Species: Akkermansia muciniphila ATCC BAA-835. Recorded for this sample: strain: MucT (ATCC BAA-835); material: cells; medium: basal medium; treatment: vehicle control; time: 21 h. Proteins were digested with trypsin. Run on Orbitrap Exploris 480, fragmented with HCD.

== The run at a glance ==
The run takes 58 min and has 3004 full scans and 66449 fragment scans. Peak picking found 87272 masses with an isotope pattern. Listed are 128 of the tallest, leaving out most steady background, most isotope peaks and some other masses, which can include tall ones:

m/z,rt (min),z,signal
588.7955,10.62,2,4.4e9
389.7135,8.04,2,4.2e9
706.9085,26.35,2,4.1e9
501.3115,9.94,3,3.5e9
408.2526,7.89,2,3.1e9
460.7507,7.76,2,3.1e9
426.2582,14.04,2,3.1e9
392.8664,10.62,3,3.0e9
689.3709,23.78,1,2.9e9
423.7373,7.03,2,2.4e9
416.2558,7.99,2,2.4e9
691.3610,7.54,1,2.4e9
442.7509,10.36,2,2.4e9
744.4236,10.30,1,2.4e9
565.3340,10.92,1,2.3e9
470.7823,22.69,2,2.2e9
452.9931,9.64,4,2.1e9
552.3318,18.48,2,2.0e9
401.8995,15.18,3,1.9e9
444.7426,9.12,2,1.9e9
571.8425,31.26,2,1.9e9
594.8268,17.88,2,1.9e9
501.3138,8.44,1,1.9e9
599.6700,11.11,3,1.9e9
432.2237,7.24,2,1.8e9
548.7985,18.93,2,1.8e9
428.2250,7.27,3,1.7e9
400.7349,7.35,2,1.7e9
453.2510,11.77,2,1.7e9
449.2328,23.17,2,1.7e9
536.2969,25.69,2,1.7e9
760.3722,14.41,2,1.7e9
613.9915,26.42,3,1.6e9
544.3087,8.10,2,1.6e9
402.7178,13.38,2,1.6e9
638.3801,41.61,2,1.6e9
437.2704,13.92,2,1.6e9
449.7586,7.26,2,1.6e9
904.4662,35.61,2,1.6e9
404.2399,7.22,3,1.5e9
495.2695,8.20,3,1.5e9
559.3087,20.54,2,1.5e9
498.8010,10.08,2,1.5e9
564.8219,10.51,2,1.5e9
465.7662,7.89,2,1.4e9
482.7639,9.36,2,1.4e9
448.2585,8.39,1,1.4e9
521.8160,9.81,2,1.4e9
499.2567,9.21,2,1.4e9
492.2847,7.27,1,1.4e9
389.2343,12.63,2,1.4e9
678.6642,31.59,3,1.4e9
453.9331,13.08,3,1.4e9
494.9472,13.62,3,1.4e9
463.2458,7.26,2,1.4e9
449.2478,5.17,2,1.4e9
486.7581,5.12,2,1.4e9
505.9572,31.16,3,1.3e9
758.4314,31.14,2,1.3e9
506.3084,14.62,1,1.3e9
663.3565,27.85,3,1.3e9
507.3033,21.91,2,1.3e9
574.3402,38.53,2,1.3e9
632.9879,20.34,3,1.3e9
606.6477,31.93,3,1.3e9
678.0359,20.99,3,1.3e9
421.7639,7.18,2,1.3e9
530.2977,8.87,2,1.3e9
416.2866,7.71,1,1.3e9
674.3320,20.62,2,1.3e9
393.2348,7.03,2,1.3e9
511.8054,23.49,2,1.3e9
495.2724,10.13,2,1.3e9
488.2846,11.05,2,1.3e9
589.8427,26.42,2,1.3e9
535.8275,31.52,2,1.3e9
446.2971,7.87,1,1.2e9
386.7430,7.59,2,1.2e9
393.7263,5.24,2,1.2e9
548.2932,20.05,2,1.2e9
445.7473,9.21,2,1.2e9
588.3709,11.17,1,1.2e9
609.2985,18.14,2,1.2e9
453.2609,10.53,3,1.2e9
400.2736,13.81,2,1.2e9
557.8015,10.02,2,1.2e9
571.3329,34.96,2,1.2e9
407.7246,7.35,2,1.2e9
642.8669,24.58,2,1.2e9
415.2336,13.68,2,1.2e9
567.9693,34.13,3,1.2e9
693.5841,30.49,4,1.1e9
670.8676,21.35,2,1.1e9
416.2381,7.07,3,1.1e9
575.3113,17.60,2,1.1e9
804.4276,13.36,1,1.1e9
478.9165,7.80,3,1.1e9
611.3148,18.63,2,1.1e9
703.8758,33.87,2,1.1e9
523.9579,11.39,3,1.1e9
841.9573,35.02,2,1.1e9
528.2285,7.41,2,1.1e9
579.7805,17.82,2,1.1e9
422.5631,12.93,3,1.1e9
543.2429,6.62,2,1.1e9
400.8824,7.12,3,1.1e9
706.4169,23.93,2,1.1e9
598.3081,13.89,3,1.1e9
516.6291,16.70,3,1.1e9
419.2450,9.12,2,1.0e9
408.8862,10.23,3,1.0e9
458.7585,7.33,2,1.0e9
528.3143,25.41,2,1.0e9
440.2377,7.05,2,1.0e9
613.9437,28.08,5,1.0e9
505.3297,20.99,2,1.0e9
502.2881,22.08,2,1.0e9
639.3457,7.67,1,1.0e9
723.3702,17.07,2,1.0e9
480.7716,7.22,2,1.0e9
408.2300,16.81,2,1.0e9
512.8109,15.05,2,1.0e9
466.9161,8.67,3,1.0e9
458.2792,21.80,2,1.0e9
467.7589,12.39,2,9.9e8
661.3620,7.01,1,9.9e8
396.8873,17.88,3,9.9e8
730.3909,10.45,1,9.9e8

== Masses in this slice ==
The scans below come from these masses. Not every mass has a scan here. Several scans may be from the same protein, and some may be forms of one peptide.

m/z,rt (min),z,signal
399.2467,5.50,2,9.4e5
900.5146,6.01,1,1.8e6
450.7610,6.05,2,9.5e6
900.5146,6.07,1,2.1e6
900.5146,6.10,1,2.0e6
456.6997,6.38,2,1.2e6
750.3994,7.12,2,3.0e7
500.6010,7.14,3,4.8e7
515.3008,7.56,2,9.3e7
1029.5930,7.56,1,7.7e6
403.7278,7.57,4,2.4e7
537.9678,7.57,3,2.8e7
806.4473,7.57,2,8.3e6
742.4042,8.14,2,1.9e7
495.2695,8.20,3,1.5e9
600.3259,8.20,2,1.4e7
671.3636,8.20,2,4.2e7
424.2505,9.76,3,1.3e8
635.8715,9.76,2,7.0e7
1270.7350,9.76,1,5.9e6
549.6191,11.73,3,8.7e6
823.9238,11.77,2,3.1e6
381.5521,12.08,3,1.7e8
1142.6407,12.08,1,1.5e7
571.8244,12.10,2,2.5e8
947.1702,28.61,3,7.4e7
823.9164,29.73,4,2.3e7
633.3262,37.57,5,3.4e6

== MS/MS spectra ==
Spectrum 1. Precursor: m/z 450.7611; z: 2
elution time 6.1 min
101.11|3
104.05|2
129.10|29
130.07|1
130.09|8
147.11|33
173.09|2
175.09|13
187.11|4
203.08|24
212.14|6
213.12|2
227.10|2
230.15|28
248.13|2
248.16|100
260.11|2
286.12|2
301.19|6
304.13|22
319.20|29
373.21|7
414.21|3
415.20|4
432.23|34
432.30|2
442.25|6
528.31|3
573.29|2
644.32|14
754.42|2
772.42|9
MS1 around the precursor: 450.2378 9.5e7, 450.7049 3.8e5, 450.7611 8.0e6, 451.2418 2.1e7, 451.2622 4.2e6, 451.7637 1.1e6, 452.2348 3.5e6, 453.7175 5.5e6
Peak labels: 101.11 a(1); 129.10 y(1)-H2O; 130.09 y(1)-NH3; 147.11 y(1); 373.21 y(3); 442.25 p-NH3²⁺; 528.31 b(5); 573.29 y(5); 644.32 y(6); 754.42 b(7); 772.42 y(7)
Putative IDs:
  KKAAEPEK (very high, 99%)
Source protein: Molecular chaperone DnaK (CXT95_01490, A0AAX0WNB7)

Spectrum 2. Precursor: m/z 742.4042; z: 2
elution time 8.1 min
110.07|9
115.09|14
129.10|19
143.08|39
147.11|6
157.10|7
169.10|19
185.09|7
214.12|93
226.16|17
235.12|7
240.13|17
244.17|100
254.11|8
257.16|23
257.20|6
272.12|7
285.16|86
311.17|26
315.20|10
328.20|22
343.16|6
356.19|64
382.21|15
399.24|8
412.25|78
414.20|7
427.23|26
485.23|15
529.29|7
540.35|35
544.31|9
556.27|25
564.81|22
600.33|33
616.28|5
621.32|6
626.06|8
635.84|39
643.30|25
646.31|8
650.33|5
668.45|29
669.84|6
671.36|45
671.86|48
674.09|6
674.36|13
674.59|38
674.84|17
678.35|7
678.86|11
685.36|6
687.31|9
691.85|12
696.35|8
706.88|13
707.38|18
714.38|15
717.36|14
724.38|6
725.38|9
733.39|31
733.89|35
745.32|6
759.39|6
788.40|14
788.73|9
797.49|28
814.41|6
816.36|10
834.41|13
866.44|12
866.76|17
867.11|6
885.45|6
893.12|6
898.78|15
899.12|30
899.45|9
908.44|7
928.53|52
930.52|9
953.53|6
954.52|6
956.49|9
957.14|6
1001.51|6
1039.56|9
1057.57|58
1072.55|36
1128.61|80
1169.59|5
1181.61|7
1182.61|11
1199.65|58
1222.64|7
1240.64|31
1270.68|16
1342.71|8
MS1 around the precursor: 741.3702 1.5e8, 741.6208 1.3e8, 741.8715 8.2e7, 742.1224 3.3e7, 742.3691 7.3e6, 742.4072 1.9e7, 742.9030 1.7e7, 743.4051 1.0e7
Peak labels: 115.09 a(2); 129.10 y(1)-H2O; 143.08 b(2); 147.11 y(1); 169.10 int(PA); 214.12 b(3); 226.16 y(2)-H2O; 244.17 y(2); 254.11 int(AAE-H2O); 257.16 a(4); 257.20 int(KK); 272.12 int(AAE); 285.16 b(4); 315.20 y(3); 328.20 a(5); 343.16 int(AAAE); 356.19 b(5); 412.25 y(4); 427.23 b(6); 529.29 y(9)²⁺; 540.35 y(5); 556.27 b(7); 564.81 y(10)²⁺; 600.33 y(11)²⁺; 635.84 y(12)²⁺; 668.45 y(6); 671.36 y(13)²⁺; 671.86 y(13)²⁺+i; 687.31 b(8); 706.88 y(14)²⁺; 707.38 y(14)²⁺+i; 733.39 p-H2O²⁺; 733.89 p-NH3²⁺; 797.49 y(7); 816.36 b(9); 928.53 y(8); 1039.56 y(9)-H2O; 1057.57 y(9); 1072.55 b(11); 1128.61 y(10); 1169.59 b(12); 1182.61 y(11)-NH3; 1199.65 y(11); 1222.64 b(13)-H2O; 1240.64 b(13); 1270.68 y(12)
Putative IDs:
  AAAAAAEMEKKPAPK (very high, 99%)
Source protein: Molecular chaperone DnaK (CXT95_01490, A0AAX0WNB7)

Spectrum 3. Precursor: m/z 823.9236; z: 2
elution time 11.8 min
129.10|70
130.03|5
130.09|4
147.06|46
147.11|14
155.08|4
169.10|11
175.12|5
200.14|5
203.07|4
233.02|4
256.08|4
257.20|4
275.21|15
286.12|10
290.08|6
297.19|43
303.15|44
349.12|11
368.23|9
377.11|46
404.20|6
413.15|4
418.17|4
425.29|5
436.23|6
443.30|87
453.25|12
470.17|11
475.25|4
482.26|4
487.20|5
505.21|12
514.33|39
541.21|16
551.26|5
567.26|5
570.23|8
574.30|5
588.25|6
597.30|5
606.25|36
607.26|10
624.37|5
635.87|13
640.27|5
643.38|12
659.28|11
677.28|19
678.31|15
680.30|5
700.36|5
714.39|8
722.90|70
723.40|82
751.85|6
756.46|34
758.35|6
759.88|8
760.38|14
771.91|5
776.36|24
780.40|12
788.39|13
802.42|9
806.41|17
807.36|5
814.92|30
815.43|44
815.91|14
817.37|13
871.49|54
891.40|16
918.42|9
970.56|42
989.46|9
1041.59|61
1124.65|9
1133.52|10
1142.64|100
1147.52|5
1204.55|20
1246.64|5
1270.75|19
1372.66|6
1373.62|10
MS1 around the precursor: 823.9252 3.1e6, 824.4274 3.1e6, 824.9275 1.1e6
Peak labels: 129.10 y(1)-H2O; 130.09 y(1)-NH3; 147.11 y(1); 169.10 int(AP); 200.14 int(AK); 203.07 b(2); 257.20 y(2)-H2O; 275.21 y(2); 290.08 int(DC[+71.0371]); 297.19 int(PAK); 303.15 int(C[+71.0371]K); 349.12 a(3); 368.23 int(APAK); 377.11 b(3); 404.20 int(C[+71.0371]KT); 425.29 y(4)-H2O; 443.30 y(4); 487.20 b(4)-H2O; 505.21 b(4); 514.33 y(5); 567.26 b(10)²⁺; 588.25 b(5)-H2O; 606.25 b(5); 635.87 y(12)²⁺; 643.38 y(6); 659.28 b(6)-H2O; 677.28 b(6); 678.31 b(13)-NH3²⁺; 714.39 y(13)-NH3²⁺; 722.90 y(13)²⁺; 723.40 y(13)²⁺+i; 756.46 y(7); 758.35 b(7)-H2O; 771.91 y(14)-NH3²⁺; 776.36 b(7); 780.40 y(14)²⁺; 814.92 p-H2O²⁺; 815.43 p-NH3²⁺; 871.49 y(8); 891.40 b(8); 970.56 y(9); 1041.59 y(10); 1124.65 y(11)-H2O; 1133.52 b(10); 1142.64 y(11); 1204.55 b(11); 1270.75 y(12); 1372.66 b(13)
Putative IDs:
  SDC[+71.0371]KTAVDLEAPAKK (high, 90%)
Source protein: Molecular chaperone DnaK (CXT95_01490, A0AAX0WNB7)

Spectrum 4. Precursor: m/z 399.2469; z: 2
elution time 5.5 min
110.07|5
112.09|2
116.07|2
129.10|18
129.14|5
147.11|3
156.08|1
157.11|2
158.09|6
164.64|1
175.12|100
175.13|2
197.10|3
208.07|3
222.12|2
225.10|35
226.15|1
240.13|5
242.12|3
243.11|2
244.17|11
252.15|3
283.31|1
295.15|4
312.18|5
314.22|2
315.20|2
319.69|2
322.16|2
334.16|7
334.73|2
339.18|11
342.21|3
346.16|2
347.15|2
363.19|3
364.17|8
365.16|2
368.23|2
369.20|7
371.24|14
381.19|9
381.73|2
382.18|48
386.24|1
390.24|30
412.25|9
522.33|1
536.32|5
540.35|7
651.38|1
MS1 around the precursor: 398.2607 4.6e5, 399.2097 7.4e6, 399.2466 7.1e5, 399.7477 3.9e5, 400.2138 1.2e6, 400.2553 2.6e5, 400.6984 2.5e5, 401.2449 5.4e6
Against scan 2, the neutral mass is about 686.31 Da lighter. Recurring here: scan 2's y(1), y(2), y(3), y(4) and y(5).
Peak labels: 129.10 y(1)-H2O; 147.11 y(1); 226.15 y(2)-H2O; 240.13 b(2)-H2O; 244.17 y(2); 315.20 y(3); 334.73 y(6)²⁺; 368.23 b(3)-H2O; 386.24 b(3); 390.24 p-H2O²⁺; 412.25 y(4); 536.32 b(5)-H2O; 540.35 y(5); 651.38 b(6)
Putative IDs:
  EKKPAPK (very high, 99%)
Source protein: Molecular chaperone DnaK (CXT95_01490, A0AAX0WNB7)

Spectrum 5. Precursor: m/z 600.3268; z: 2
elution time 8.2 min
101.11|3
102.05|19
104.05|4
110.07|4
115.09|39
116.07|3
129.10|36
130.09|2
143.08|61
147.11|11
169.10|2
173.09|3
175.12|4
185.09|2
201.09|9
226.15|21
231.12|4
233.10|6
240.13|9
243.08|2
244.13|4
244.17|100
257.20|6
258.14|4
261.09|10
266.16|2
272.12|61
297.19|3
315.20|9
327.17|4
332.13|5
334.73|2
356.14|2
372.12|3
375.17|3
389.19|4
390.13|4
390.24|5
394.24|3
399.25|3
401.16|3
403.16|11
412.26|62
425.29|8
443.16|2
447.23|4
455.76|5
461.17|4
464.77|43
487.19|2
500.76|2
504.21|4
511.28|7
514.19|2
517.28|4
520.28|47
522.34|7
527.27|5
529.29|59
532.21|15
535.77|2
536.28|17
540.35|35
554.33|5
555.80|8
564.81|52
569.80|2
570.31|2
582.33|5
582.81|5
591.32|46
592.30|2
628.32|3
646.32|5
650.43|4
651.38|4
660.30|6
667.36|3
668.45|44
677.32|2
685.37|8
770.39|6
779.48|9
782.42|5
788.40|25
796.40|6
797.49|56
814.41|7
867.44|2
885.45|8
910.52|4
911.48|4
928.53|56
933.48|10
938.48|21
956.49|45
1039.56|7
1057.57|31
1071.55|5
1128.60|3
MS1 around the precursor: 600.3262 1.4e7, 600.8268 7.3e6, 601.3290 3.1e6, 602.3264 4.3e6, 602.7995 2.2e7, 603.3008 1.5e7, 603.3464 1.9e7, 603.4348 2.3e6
Compared with scan 2, this peptide measures about 284.15 Da lighter. Recurring here: that scan's y(5), y(6), y(7), y(8), y(9), y(9)²⁺, y(10) and y(10)²⁺. Shifted by that mass: scan 2's b(7) to 272.12 (b(3) here), b(8) to 403.16 (b(4) here), b(9) to 532.21 (b(5) here), b(11) to 788.40 (b(7) here), b(12) to 885.45 (b(8) here).
Peak labels: 101.11 imm. K; 102.05 imm. E; 104.05 imm. M; 115.09 a(2); 129.10 y(1)-H2O; 130.09 y(1)-NH3; 143.08 b(2); 147.11 y(1); 169.10 int(PA); 173.09 int(AE-CO); 201.09 int(AE); 226.15 y(2)-H2O; 233.10 int(EM-CO); 240.13 int(EK-H2O); 243.08 int(EM-H2O); 244.13 a(3); 244.17 y(2); 257.20 int(KK); 258.14 int(EK); 261.09 int(EM); 272.12 b(3); 297.19 y(3)-H2O; 315.20 y(3); 332.13 int(AEM); 334.73 y(6)²⁺; 372.12 int(EME-H2O); 375.17 a(4); 389.19 int(MEK); 390.13 int(EME); 390.24 y(7)-H2O²⁺; 394.24 y(4)-H2O; 399.25 y(7)²⁺; 403.16 b(4); 412.26 y(4); 425.29 int(KKPA); 455.76 y(8)-H2O²⁺; 461.17 int(AEME); 464.77 y(8)²⁺; 504.21 a(5); 514.19 b(5)-H2O; 517.28 int(MEKK); 520.28 y(9)-H2O²⁺; 527.27 b(10)²⁺; 529.29 y(9)²⁺; 532.21 b(5); 540.35 y(5); 555.80 y(10)-H2O²⁺; 564.81 y(10)²⁺; 591.32 p-H2O²⁺; 660.30 b(6); 668.45 y(6); 770.39 b(7)-H2O; 779.48 y(7)-H2O; 788.40 b(7); 797.49 y(7); 867.44 b(8)-H2O; 885.45 b(8); 910.52 y(8)-H2O; 928.53 y(8); 938.48 b(9)-H2O; 956.49 b(9); 1039.56 y(9)-H2O; 1057.57 y(9); 1128.60 y(10)
Putative IDs:
  AAEMEKKPAPK (very high, 99%)
Source protein: Molecular chaperone DnaK (CXT95_01490, A0AAX0WNB7)

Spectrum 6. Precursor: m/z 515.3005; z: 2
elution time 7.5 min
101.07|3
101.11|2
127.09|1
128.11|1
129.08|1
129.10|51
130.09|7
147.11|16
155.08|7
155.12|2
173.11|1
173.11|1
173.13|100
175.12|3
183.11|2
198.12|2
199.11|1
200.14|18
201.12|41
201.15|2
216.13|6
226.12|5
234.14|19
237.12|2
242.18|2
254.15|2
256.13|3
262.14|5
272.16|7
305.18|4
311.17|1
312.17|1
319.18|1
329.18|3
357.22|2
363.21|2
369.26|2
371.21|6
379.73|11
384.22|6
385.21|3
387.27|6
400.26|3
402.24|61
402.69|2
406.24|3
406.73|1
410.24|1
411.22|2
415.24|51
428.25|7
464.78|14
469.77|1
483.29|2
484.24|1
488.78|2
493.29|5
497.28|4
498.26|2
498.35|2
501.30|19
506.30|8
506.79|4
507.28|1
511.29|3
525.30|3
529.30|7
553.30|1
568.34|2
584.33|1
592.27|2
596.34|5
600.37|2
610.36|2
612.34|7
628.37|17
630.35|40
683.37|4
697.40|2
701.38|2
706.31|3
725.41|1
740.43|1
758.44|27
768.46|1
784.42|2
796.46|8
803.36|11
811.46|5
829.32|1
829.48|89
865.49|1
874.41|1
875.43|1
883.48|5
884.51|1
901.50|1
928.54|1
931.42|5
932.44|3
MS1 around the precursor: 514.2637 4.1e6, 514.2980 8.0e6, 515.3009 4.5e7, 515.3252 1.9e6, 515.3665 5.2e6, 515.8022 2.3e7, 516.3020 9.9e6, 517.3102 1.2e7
Peak labels: 101.11 imm. K; 129.10 y(1)-H2O; 130.09 y(1)-NH3; 147.11 y(1); 173.13 a(2); 183.11 b(2)-H2O; 200.14 int(AK); 201.12 b(2); 216.13 y(2)-H2O; 234.14 y(2); 254.15 b(3)-H2O; 256.13 int(PAS); 272.16 b(3); 305.18 y(3); 311.17 int(AKE-H2O); 329.18 int(AKE); 363.21 b(7)²⁺; 371.21 y(7)-NH3²⁺; 379.73 y(7)²⁺; 384.22 y(4)-H2O; 385.21 y(4)-NH3; 400.26 b(4); 402.24 y(4); 406.24 y(8)-H2O²⁺; 406.73 y(8)-NH3²⁺; 415.24 y(8)²⁺; 428.25 int(VAKE); 464.78 y(9)²⁺; 483.29 y(5)-H2O; 501.30 y(5); 506.30 p-H2O²⁺; 506.79 p-NH3²⁺; 511.29 b(5)-H2O; 529.30 b(5); 600.37 a(6); 610.36 b(6)-H2O; 612.34 y(6)-H2O; 628.37 b(6); 630.35 y(6); 740.43 y(7)-H2O; 758.44 y(7); 768.46 a(8); 796.46 b(8); 811.46 y(8)-H2O; 829.48 y(8); 883.48 b(9); 928.54 y(9)
Putative IDs:
  TVAKEVPASK (very high, 99%)
Source protein: Molecular chaperone DnaK (CXT95_01490, A0AAX0WNB7)

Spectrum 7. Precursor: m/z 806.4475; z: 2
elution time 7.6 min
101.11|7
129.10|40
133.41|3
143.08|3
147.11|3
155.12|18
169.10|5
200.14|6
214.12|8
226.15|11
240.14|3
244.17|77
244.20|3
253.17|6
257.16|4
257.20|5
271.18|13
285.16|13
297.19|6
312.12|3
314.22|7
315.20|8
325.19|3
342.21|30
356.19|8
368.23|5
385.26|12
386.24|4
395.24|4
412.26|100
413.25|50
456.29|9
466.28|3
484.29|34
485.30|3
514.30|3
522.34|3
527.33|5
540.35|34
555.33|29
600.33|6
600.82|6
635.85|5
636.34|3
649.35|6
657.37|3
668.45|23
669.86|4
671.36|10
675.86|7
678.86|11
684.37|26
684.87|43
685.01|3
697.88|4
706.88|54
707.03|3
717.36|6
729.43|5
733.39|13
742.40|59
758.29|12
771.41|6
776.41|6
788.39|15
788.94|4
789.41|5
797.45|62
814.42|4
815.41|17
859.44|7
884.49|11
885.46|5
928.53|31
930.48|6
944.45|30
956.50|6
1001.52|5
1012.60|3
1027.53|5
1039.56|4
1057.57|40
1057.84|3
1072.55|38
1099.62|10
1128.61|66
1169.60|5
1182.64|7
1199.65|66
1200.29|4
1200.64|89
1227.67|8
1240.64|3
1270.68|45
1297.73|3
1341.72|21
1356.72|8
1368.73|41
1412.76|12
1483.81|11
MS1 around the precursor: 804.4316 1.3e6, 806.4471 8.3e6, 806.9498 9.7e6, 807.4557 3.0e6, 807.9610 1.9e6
Relative to scan 2, the neutral mass is about 128.09 Da heavier. The peaks in common include that scan's y(9), y(10), y(11), y(11)²⁺, y(12), y(12)²⁺, y(13)²⁺ and y(14)²⁺. Shifted by that mass: scan 2's b(2) to 271.18 (b(3) here), b(3) to 342.21 (b(4) here), b(4) to 413.25 (b(5) here), b(5) to 484.29 (b(6) here), b(6) to 555.33 (b(7) here).
Peak labels: 101.11 a(1); 129.10 y(1)-H2O; 143.08 int(AA); 147.11 y(1); 169.10 int(PA); 200.14 b(2); 214.12 int(AAA); 226.15 y(2)-H2O; 244.17 y(2); 253.17 b(3)-H2O; 257.20 int(KK); 271.18 b(3); 285.16 int(AAAA); 297.19 y(3)-H2O; 314.22 a(4); 315.20 y(3); 325.19 b(4)-NH3; 342.21 b(4); 368.23 int(EKK-H2O); 385.26 a(5); 386.24 int(EKK); 395.24 b(5)-H2O; 412.26 y(4); 413.25 b(5); 456.29 a(6); 466.28 b(6)-H2O; 484.29 b(6); 527.33 a(7); 540.35 y(5); 555.33 b(7); 600.33 y(11)²⁺; 600.82 b(12)²⁺; 635.85 y(12)²⁺; 649.35 b(13)²⁺; 668.45 y(6); 671.36 y(13)²⁺; 675.86 b(14)-H2O²⁺; 684.37 b(8); 684.87 b(14)²⁺; 697.88 y(14)-H2O²⁺; 706.88 y(14)²⁺; 733.39 b(15)²⁺; 742.40 y(15)²⁺; 797.45 p-H2O²⁺; 815.41 b(9); 928.53 y(8); 944.45 b(10); 1039.56 y(9)-H2O; 1057.57 y(9); 1072.55 b(11); 1128.61 y(10); 1199.65 y(11); 1200.64 b(12); 1270.68 y(12); 1341.72 y(13); 1368.73 b(14); 1412.76 y(14); 1483.81 y(15)
Putative IDs:
  KAAAAAAEMEKKPAPK (very high, 99%)
Source protein: Molecular chaperone DnaK (CXT95_01490, A0AAX0WNB7)

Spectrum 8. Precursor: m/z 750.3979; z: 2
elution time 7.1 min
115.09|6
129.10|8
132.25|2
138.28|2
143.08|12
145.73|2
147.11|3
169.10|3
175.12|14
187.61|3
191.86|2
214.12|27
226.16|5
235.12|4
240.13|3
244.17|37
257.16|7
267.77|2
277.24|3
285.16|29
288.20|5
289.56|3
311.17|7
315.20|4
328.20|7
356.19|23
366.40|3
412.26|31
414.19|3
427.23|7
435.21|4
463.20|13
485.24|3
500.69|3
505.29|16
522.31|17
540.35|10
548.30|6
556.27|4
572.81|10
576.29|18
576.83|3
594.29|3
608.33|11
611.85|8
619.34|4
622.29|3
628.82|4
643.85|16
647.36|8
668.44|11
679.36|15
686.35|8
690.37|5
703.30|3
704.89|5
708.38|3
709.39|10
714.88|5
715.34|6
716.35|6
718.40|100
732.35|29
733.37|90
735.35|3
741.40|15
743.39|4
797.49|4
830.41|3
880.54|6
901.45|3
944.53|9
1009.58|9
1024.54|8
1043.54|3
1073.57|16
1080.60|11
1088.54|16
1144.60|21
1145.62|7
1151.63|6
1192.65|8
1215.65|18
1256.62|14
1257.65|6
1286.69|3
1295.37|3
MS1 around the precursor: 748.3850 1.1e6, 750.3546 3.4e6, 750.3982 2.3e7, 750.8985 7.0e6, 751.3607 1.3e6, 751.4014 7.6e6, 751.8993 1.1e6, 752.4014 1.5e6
Relative to scan 2, the neutral mass is about 15.99 Da heavier. Shared peaks include that scan's b(7), y(1), y(2), y(3), y(4), y(5), y(6) and y(7). Shifted by that mass: scan 2's b(8) to 703.30, b(11) to 1088.54, b(13) to 1256.62, y(8) to 944.53, y(9) to 1073.57.
Peak labels: 115.09 a(2); 129.10 y(1)-H2O; 143.08 b(2); 147.11 y(1); 169.10 int(PA); 214.12 b(3); 226.16 y(2)-H2O; 244.17 y(2); 257.16 a(4); 285.16 b(4); 315.20 y(3); 328.20 a(5); 356.19 b(5); 412.26 y(4); 427.23 b(6); 540.35 y(5); 556.27 b(7); 572.81 y(10)²⁺; 608.33 y(11)²⁺; 628.82 b(13)²⁺; 643.85 y(12)²⁺; 647.36 y(13)-CH4SO²⁺; 668.44 y(6); 679.36 y(13)²⁺; 703.30 b(8); 714.88 y(14)²⁺; 718.40 p-CH4SO²⁺; 741.40 p-H2O²⁺; 797.49 y(7); 944.53 y(8); 1024.54 b(11)-CH4SO; 1073.57 y(9); 1080.60 y(10)-CH4SO; 1088.54 b(11); 1144.60 y(10); 1215.65 y(11); 1256.62 b(13); 1286.69 y(12)
Putative IDs:
  AAAAAAEM[+15.9949]EKKPAPK (very high, 99%)
Source protein: Molecular chaperone DnaK (CXT95_01490, A0AAX0WNB7)

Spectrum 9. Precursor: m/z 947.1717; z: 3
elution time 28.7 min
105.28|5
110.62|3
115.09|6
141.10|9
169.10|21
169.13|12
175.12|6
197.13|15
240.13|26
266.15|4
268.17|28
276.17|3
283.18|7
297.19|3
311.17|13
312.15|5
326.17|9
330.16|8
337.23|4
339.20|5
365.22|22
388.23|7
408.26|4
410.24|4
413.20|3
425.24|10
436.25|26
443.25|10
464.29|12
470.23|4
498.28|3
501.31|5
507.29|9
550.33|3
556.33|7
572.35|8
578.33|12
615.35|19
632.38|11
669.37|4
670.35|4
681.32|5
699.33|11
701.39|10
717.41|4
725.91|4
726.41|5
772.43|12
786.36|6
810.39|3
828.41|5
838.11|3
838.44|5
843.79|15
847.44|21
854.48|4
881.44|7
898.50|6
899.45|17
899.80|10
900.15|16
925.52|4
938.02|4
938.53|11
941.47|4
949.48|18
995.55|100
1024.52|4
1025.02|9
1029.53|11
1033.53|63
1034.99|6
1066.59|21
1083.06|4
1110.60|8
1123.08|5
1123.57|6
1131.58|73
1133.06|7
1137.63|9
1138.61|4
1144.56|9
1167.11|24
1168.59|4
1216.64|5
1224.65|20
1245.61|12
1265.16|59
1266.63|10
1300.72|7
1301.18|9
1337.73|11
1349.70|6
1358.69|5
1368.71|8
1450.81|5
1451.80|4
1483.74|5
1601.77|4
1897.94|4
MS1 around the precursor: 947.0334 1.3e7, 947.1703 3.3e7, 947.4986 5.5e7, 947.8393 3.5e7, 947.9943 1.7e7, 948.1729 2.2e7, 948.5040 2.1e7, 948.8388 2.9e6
Peak labels: 115.09 a(2); 175.12 y(1); 240.13 b(3); 266.15 int(PAP); 268.17 int(APV); 283.18 a(4); 297.19 int(PAK); 311.17 b(4); 330.16 int(LTD); 339.20 int(APVA); 365.22 int(PAPV); 388.23 y(4); 436.25 int(PAPVA); 464.29 int(PVAPV); 501.31 y(5); 507.29 b(6); 550.33 a(7); 572.35 y(6); 578.33 b(7); 701.39 y(7); 772.43 y(8); 949.48 y(18)²⁺; 1024.52 y(20)-H2O²⁺; 1025.02 y(20)-NH3²⁺; 1029.53 y(10); 1033.53 y(20)²⁺; 1083.06 y(21)²⁺; 1123.08 y(22)-NH3²⁺; 1131.58 y(22)²⁺; 1144.56 y(11); 1167.11 y(23)²⁺; 1216.64 y(24)²⁺; 1245.61 y(12); 1265.16 y(25)²⁺; 1358.69 y(13); 1601.77 y(15)
Putative IDs:
  AAPAPVAPVPAPAKNELTDEQAEAIAAAR (very high, 98%)
Source protein: Molecular chaperone DnaK (CXT95_01490, A0AAX0WNB7)
Probably co-isolated: ISPLDGSSAAPPSVPLETR/2 at m/z 947.50, with 276.17 y(2); 615.35 y(5); 828.41 b(9); 898.50 y(8); 899.45 b(10); 995.55 y(9); 1066.59 y(10); 1137.63 y(11); 1224.65 y(12); 1368.71 y(14); 1483.74 y(15)

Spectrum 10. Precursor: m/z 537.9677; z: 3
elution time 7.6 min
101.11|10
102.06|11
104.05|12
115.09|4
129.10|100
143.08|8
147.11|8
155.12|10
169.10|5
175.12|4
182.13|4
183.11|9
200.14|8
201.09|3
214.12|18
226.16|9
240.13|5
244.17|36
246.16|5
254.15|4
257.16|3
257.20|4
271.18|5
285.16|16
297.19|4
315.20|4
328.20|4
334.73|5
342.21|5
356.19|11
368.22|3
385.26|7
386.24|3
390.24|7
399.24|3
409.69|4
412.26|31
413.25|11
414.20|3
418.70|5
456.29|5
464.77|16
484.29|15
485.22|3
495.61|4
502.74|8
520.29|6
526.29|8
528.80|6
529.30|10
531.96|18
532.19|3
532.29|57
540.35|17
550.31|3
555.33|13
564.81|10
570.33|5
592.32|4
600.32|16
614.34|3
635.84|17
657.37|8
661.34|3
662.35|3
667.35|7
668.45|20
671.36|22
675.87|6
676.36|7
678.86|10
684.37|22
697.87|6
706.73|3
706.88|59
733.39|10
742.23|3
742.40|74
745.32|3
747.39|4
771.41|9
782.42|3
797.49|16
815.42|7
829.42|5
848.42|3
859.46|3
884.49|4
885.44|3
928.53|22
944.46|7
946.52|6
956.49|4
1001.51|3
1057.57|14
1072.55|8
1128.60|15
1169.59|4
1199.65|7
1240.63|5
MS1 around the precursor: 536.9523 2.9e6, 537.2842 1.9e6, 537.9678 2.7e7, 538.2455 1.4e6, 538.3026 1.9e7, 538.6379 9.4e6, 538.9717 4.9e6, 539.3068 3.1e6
The same neutral mass as scan 7, at another charge and at about the same time. Recurring here: that scan's y(9), y(10), y(11), y(11)²⁺, y(12)²⁺, y(13)²⁺, y(14)²⁺ and y(15)²⁺.
Peak labels: 101.11 a(1); 102.06 imm. E; 104.05 imm. M; 115.09 int(AA-CO); 129.10 y(1)-H2O; 143.08 int(AA); 147.11 y(1); 169.10 int(PA); 182.13 b(2)-H2O; 183.11 b(2)-NH3; 200.14 b(2); 201.09 int(AE); 214.12 int(AAA); 226.16 y(2)-H2O; 244.17 y(2); 254.15 b(3)-NH3; 257.20 int(KK); 271.18 b(3); 285.16 int(AAAA); 297.19 y(3)-H2O; 315.20 y(3); 334.73 y(6)²⁺; 342.21 b(4); 385.26 a(5); 386.24 int(EKK); 390.24 y(7)-H2O²⁺; 399.24 y(7)²⁺; 412.26 y(4); 413.25 b(5); 456.29 a(6); 464.77 y(8)²⁺; 484.29 b(6); 520.29 y(9)-H2O²⁺; 529.30 y(9)²⁺; 531.96 p-H2O³⁺; 532.29 p-NH3³⁺; 540.35 y(5); 555.33 b(7); 564.81 y(10)²⁺; 600.32 y(11)²⁺; 635.84 y(12)²⁺; 662.35 y(13)-H2O²⁺; 667.35 b(8)-NH3; 668.45 y(6); 671.36 y(13)²⁺; 675.87 b(14)-H2O²⁺; 676.36 b(14)-NH3²⁺; 684.37 b(8); 697.87 y(14)-H2O²⁺; 706.88 y(14)²⁺; 733.39 b(15)²⁺; 742.40 y(15)²⁺; 797.49 y(7); 815.42 b(9); 928.53 y(8); 944.46 b(10); 1057.57 y(9); 1072.55 b(11); 1128.60 y(10); 1199.65 y(11)
Putative IDs:
  KAAAAAAEMEKKPAPK (very high, 99%)
Source protein: Molecular chaperone DnaK (CXT95_01490, A0AAX0WNB7)

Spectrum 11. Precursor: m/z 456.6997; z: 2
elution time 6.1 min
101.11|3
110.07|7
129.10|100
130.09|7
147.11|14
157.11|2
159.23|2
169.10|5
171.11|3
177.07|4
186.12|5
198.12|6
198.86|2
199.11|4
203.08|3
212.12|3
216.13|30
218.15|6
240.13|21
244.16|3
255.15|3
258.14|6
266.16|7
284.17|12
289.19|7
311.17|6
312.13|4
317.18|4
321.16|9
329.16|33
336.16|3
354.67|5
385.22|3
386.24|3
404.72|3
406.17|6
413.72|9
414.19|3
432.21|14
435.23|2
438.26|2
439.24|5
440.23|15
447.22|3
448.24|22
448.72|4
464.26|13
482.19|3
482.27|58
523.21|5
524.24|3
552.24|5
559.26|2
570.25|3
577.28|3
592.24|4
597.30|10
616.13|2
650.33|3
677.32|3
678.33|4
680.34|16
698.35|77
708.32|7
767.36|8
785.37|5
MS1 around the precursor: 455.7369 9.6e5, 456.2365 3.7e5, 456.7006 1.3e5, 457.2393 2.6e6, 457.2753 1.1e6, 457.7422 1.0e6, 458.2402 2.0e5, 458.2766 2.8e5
Peak labels: 101.11 imm. K; 129.10 y(1)-H2O; 130.09 y(1)-NH3; 147.11 y(1); 177.07 a(2); 321.16 y(2); 354.67 y(6)²⁺; 406.17 y(7)²⁺; 523.21 y(4); 592.24 b(6); 708.32 y(6)
Putative IDs:
  TCGKSDC[+71.0371]K (low, 40%)
  something else (low, 60%)
Source protein: Molecular chaperone DnaK (CXT95_01490, A0AAX0WNB7), if the peptide is right

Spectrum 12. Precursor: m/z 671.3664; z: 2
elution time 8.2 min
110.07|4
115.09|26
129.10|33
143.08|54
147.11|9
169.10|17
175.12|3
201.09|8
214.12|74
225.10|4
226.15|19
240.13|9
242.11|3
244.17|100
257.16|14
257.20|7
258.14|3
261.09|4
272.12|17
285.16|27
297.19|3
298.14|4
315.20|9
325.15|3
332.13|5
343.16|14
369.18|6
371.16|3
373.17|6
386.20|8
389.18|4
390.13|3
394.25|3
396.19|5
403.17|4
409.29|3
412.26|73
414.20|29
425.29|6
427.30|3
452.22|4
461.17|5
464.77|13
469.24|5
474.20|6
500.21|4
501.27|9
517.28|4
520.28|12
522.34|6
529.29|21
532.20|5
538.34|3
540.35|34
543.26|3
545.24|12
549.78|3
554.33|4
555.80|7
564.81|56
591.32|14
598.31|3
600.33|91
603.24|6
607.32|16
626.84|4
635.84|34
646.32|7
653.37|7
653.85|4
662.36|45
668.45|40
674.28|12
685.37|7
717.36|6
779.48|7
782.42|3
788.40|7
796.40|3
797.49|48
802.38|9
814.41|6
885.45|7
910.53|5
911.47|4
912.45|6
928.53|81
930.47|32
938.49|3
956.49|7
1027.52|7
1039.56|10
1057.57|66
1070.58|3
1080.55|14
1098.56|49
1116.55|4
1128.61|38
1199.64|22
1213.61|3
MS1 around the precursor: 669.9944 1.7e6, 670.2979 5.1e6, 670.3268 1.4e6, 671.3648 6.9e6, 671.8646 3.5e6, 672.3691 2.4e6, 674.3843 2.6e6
Compared with scan 2, this peptide measures about 142.08 Da lighter. Shared peaks include that scan's y(8), y(9), y(9)²⁺, y(10), y(10)²⁺, y(11), y(11)²⁺ and y(12)²⁺. Moved by the same mass: that scan's b(7) to 414.20 (b(5) here), b(8) to 545.24 (b(6) here), b(9) to 674.28 (b(7) here), b(11) to 930.47 (b(9) here), b(12) to 1027.52 (b(10) here).
Peak labels: 115.09 a(2); 129.10 y(1)-H2O; 143.08 b(2); 147.11 y(1); 169.10 int(PA); 201.09 int(AE); 214.12 b(3); 226.15 y(2)-H2O; 240.13 int(EK-H2O); 244.17 y(2); 257.16 a(4); 257.20 int(KK); 258.14 int(EK); 261.09 int(EM); 272.12 int(AAE); 285.16 b(4); 297.19 y(3)-H2O; 315.20 y(3); 332.13 int(AEM); 343.16 int(AAAE); 389.18 int(MEK); 390.13 int(EME); 394.25 y(4)-H2O; 396.19 b(5)-H2O; 403.17 int(AAEM); 412.26 y(4); 414.20 b(5); 425.29 int(KKPA); 461.17 int(AEME); 464.77 y(8)²⁺; 517.28 int(MEKK); 520.28 y(9)-H2O²⁺; 529.29 y(9)²⁺; 540.35 y(5); 545.24 b(6); 549.78 b(11)²⁺; 555.80 y(10)-H2O²⁺; 564.81 y(10)²⁺; 591.32 y(11)-H2O²⁺; 598.31 b(12)²⁺; 600.33 y(11)²⁺; 626.84 y(12)-H2O²⁺; 635.84 y(12)²⁺; 662.36 p-H2O²⁺; 668.45 y(6); 674.28 b(7); 779.48 y(7)-H2O; 797.49 y(7); 802.38 b(8); 912.45 b(9)-H2O; 928.53 y(8); 930.47 b(9); 1027.52 b(10); 1039.56 y(9)-H2O; 1057.57 y(9); 1080.55 b(11)-H2O; 1098.56 b(11); 1128.61 y(10); 1199.64 y(11)
Putative IDs:
  AAAAEMEKKPAPK (very high, 99%)
Source protein: Molecular chaperone DnaK (CXT95_01490, A0AAX0WNB7)

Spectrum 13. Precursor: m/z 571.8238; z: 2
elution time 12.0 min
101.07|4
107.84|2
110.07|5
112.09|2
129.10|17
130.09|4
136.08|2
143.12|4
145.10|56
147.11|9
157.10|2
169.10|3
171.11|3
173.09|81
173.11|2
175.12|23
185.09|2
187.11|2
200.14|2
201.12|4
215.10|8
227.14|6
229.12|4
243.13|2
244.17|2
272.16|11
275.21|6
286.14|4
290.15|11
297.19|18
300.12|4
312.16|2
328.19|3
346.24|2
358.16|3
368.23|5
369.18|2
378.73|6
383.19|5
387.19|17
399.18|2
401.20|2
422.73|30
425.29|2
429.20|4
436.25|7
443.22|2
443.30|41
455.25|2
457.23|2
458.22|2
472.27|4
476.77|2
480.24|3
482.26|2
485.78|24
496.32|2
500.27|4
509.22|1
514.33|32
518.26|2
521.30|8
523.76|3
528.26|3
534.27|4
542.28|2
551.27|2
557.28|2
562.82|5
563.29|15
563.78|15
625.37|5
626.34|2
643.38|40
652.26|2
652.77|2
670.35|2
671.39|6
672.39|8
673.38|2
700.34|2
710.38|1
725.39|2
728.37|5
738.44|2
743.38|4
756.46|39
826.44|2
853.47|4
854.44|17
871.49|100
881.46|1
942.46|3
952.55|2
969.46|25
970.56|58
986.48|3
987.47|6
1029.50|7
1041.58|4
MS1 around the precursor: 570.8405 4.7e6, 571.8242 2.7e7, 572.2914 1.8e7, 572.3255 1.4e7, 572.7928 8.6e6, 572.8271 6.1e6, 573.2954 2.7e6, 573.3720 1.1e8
Compared with scan 3, this peptide measures about 504.20 Da lighter. The peaks in common include scan 3's y(2), y(4), y(5), y(6), y(7), y(8), y(9) and y(10). Shifted by that mass: scan 3's b(7) to 272.16 (b(3) here), b(8) to 387.19 (b(4) here).
Peak labels: 129.10 y(1)-H2O; 130.09 y(1)-NH3; 143.12 int(AV-CO); 145.10 a(2); 147.11 y(1); 169.10 int(AP); 171.11 int(AV); 173.09 b(2); 187.11 int(VD-CO); 200.14 int(AK); 201.12 int(DL-CO); 215.10 int(VD); 229.12 int(DL); 243.13 int(LE); 244.17 a(3); 272.16 b(3); 275.21 y(2); 286.14 int(AVD); 297.19 int(PAK); 328.19 int(VDL); 346.24 y(3); 358.16 int(DLE); 368.23 int(APAK); 369.18 b(4)-H2O; 378.73 y(7)²⁺; 387.19 b(4); 425.29 y(4)-H2O; 429.20 int(DLEA); 436.25 y(8)²⁺; 443.30 y(4); 457.23 int(VDLE); 472.27 a(5); 476.77 y(9)-H2O²⁺; 482.26 b(5)-H2O; 485.78 y(9)²⁺; 500.27 b(5); 514.33 y(5); 521.30 y(10)²⁺; 562.82 p-H2O²⁺; 625.37 y(6)-H2O; 643.38 y(6); 756.46 y(7); 871.49 y(8); 952.55 y(9)-H2O; 970.56 y(9); 1041.58 y(10)
Putative IDs:
  TAVDLEAPAKK (very high, 99%)
Source protein: Molecular chaperone DnaK (CXT95_01490, A0AAX0WNB7)

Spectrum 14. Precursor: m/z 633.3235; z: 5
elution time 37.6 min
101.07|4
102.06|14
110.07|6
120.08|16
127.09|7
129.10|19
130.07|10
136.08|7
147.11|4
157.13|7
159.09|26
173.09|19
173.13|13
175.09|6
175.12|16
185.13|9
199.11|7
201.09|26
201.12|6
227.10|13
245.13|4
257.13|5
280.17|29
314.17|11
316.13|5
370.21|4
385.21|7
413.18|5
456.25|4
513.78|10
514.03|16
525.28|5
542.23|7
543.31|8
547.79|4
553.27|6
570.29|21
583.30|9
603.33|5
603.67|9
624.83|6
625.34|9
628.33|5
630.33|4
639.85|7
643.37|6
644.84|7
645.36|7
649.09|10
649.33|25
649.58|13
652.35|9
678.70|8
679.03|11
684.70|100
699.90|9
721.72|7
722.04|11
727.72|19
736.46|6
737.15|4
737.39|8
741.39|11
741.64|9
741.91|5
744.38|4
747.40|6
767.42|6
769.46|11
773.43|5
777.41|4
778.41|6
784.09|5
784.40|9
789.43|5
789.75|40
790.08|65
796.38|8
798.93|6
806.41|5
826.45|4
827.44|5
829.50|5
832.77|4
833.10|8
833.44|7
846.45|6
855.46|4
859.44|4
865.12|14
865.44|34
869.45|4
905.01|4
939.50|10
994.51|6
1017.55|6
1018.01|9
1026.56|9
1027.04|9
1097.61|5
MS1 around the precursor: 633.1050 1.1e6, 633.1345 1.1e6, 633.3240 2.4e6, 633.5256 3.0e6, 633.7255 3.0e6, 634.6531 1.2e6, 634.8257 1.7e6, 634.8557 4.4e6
Peak labels: 101.07 imm. Q; 102.06 imm. E; 110.07 imm. H; 120.08 imm. F; 159.09 imm. W; 173.09 a(2); 175.12 y(1); 201.09 b(2); 257.13 int(AAN); 280.17 y(4)²⁺; 314.17 b(3); 370.21 int(LAAN); 385.21 b(4); 413.18 int(PEW); 456.25 b(5); 542.23 int(PEWE); 553.27 b(6)-NH3; 570.29 b(6); 603.33 y(14)³⁺; 603.67 y(14)³⁺+i; 649.33 b(7)-H2O; 652.35 y(15)³⁺; 684.70 y(16)³⁺; 727.72 y(17)³⁺; 789.75 y(18)³⁺; 796.38 b(8); 846.45 y(13)-NH3²⁺; 865.12 y(20)³⁺; 1017.55 y(16)-H2O²⁺; 1026.56 y(16)²⁺
Putative IDs:
  AELAANPEWEPFVQMQRQHLLDLRDR (high, 90%)
Source protein: Molecular chaperone DnaK (CXT95_01490, A0AAX0WNB7)

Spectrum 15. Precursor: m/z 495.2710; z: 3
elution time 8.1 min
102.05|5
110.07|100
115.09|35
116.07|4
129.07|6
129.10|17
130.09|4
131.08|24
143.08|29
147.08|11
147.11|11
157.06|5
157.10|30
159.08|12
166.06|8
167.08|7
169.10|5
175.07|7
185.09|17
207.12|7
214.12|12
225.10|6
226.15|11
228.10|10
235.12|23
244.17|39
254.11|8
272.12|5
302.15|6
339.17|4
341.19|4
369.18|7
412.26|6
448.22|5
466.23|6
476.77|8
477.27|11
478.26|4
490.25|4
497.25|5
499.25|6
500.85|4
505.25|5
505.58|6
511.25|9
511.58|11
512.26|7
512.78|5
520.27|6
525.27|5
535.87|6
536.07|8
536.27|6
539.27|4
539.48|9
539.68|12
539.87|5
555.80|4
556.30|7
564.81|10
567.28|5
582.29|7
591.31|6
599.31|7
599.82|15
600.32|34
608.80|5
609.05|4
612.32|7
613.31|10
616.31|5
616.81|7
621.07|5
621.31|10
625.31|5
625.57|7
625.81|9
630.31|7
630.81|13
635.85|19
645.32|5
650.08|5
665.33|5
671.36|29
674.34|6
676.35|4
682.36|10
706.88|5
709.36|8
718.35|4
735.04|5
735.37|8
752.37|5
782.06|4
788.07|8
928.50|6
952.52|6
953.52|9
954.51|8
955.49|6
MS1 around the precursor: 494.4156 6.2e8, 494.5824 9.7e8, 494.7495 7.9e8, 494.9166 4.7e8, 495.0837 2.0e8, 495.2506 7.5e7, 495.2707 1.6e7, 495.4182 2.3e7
Same neutral mass as scan 2, at another charge and at about the same time. Shared peaks include that scan's y(1), y(2), y(4), y(10)²⁺, y(11)²⁺, y(12)²⁺, y(13)²⁺ and y(14)²⁺.
Peak labels: 102.05 imm. E; 115.09 a(2); 129.10 y(1)-H2O; 130.09 y(1)-NH3; 143.08 b(2); 147.11 y(1); 214.12 b(3); 226.15 y(2)-H2O; 244.17 y(2); 254.11 int(AAE-H2O); 272.12 int(AAE); 412.26 y(4); 555.80 y(10)-H2O²⁺; 564.81 y(10)²⁺; 600.32 y(11)²⁺; 635.85 y(12)²⁺; 671.36 y(13)²⁺; 706.88 y(14)²⁺
Putative IDs:
  AAAAAAEMEKKPAPK (very high, 99%)
Source protein: Molecular chaperone DnaK (CXT95_01490, A0AAX0WNB7)

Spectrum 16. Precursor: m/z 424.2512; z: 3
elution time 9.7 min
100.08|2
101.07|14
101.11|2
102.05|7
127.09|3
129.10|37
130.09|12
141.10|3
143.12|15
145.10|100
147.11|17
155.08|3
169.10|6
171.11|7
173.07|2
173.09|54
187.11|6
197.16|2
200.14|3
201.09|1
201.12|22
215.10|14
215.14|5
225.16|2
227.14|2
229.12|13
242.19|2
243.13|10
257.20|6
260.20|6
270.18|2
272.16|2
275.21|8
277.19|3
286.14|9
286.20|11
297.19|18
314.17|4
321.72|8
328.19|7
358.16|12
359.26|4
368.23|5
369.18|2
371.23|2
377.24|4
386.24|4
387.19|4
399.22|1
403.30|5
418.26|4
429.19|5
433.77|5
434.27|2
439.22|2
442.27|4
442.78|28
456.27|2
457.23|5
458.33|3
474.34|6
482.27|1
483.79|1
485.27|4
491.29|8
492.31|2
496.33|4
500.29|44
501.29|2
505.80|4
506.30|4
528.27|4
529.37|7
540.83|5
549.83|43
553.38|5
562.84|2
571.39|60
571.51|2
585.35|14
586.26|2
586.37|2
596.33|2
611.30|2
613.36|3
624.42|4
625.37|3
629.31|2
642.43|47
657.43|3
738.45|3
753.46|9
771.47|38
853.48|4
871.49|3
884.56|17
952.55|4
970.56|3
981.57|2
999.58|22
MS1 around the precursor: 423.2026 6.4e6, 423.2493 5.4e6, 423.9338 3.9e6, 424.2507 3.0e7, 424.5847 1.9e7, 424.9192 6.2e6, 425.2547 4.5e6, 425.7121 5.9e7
Relative to scan 13, this peptide measures about 128.10 Da heavier. Recurring here: that scan's b(2), b(3), b(4), y(1) and y(2). Moved by the same mass: that scan's y(3) to 474.34 (y(4) here), y(4) to 571.39 (y(5) here), y(5) to 642.43 (y(6) here), y(6) to 771.47 (y(7) here), y(7) to 884.56 (y(8) here).
Peak labels: 101.11 imm. K; 102.05 imm. E; 129.10 y(1)-H2O; 130.09 y(1)-NH3; 141.10 int(AP-CO); 143.12 int(AV-CO); 145.10 a(2); 147.11 y(1); 155.08 b(2)-H2O; 169.10 int(AP); 171.11 int(AV); 173.09 b(2); 187.11 int(VD-CO); 200.14 int(AK); 201.09 int(EA); 201.12 int(DL-CO); 215.10 int(VD); 215.14 int(LE-CO); 229.12 int(DL); 243.13 int(LE); 257.20 y(2)-H2O; 272.16 b(3); 275.21 y(2); 286.14 int(AVD); 286.20 y(5)²⁺; 297.19 int(PAK); 314.17 int(LEA); 321.72 y(6)²⁺; 328.19 int(VDL); 358.16 int(DLE); 368.23 int(APAK); 369.18 b(4)-H2O; 377.24 y(7)-H2O²⁺; 386.24 y(7)²⁺; 387.19 b(4); 399.22 int(AVDL); 403.30 y(3); 442.78 y(8)²⁺; 457.23 int(VDLE); 474.34 y(4); 491.29 y(9)-H2O²⁺; 500.29 y(9)²⁺; 540.83 y(10)-H2O²⁺; 549.83 y(10)²⁺; 571.39 y(5); 585.35 y(11)²⁺; 611.30 b(6)-H2O; 629.31 b(6); 642.43 y(6); 753.46 y(7)-H2O; 771.47 y(7); 884.56 y(8); 981.57 y(9)-H2O; 999.58 y(9)
Putative IDs:
  TAVDLEAPAKKK (very high, 99%)
Source protein: Molecular chaperone DnaK (CXT95_01490, A0AAX0WNB7)
Probably co-isolated: KIQDKQAVVLK/3 at m/z 423.93, with 242.19 b(2); 260.20 y(2); 359.26 y(3); 458.33 y(4); 485.27 b(4); 529.37 y(5); 657.43 y(6)

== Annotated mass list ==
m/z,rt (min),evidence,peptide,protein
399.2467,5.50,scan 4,EKKPAPK,Molecular chaperone DnaK (A0AAX0WNB7)
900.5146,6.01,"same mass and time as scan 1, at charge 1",KKAAEPEK,Molecular chaperone DnaK (A0AAX0WNB7)
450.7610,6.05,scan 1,KKAAEPEK,Molecular chaperone DnaK (A0AAX0WNB7)
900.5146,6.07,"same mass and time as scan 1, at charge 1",KKAAEPEK,Molecular chaperone DnaK (A0AAX0WNB7)
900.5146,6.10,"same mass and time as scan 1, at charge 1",KKAAEPEK,Molecular chaperone DnaK (A0AAX0WNB7)
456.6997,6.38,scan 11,TCGKSDC[+71.0371]K (only a guess),"Molecular chaperone DnaK (A0AAX0WNB7), if the peptide is right"
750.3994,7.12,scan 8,AAAAAAEM[+15.9949]EKKPAPK,Molecular chaperone DnaK (A0AAX0WNB7)
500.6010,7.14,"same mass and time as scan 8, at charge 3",AAAAAAEM[+15.9949]EKKPAPK,Molecular chaperone DnaK (A0AAX0WNB7)
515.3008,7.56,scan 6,TVAKEVPASK,Molecular chaperone DnaK (A0AAX0WNB7)
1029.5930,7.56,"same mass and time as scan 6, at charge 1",TVAKEVPASK,Molecular chaperone DnaK (A0AAX0WNB7)
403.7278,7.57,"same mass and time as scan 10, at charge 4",KAAAAAAEMEKKPAPK,Molecular chaperone DnaK (A0AAX0WNB7)
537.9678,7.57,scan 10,KAAAAAAEMEKKPAPK,Molecular chaperone DnaK (A0AAX0WNB7)
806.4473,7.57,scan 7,KAAAAAAEMEKKPAPK,Molecular chaperone DnaK (A0AAX0WNB7)
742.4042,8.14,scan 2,AAAAAAEMEKKPAPK,Molecular chaperone DnaK (A0AAX0WNB7)
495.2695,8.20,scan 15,AAAAAAEMEKKPAPK,Molecular chaperone DnaK (A0AAX0WNB7)
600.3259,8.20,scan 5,AAEMEKKPAPK,Molecular chaperone DnaK (A0AAX0WNB7)
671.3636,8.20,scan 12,AAAAEMEKKPAPK,Molecular chaperone DnaK (A0AAX0WNB7)
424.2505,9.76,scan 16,TAVDLEAPAKKK,Molecular chaperone DnaK (A0AAX0WNB7)
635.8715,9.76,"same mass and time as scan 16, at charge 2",TAVDLEAPAKKK,Molecular chaperone DnaK (A0AAX0WNB7)
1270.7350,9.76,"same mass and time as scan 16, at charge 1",TAVDLEAPAKKK,Molecular chaperone DnaK (A0AAX0WNB7)
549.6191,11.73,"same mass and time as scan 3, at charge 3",SDC[+71.0371]KTAVDLEAPAKK,Molecular chaperone DnaK (A0AAX0WNB7)
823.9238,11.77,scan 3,SDC[+71.0371]KTAVDLEAPAKK,Molecular chaperone DnaK (A0AAX0WNB7)
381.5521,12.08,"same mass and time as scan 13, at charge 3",TAVDLEAPAKK,Molecular chaperone DnaK (A0AAX0WNB7)
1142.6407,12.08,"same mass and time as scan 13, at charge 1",TAVDLEAPAKK,Molecular chaperone DnaK (A0AAX0WNB7)
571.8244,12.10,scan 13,TAVDLEAPAKK,Molecular chaperone DnaK (A0AAX0WNB7)
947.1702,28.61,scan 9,AAPAPVAPVPAPAKNELTDEQAEAIAAAR,Molecular chaperone DnaK (A0AAX0WNB7)
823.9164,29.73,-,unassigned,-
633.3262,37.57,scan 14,AELAANPEWEPFVQMQRQHLLDLRDR,Molecular chaperone DnaK (A0AAX0WNB7)

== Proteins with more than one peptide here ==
- Scans 1, 2, 3, 4, 5, 6, 7, 8, 9, 10, 12, 13, 14, 15 and 16: 12 peptides of Molecular chaperone DnaK (CXT95_01490, A0AAX0WNB7). These scans cover residues 11-20, 27-42, 46-53, 60-75 and 85-139 of its 274 residues. Scan 11 may belong here too.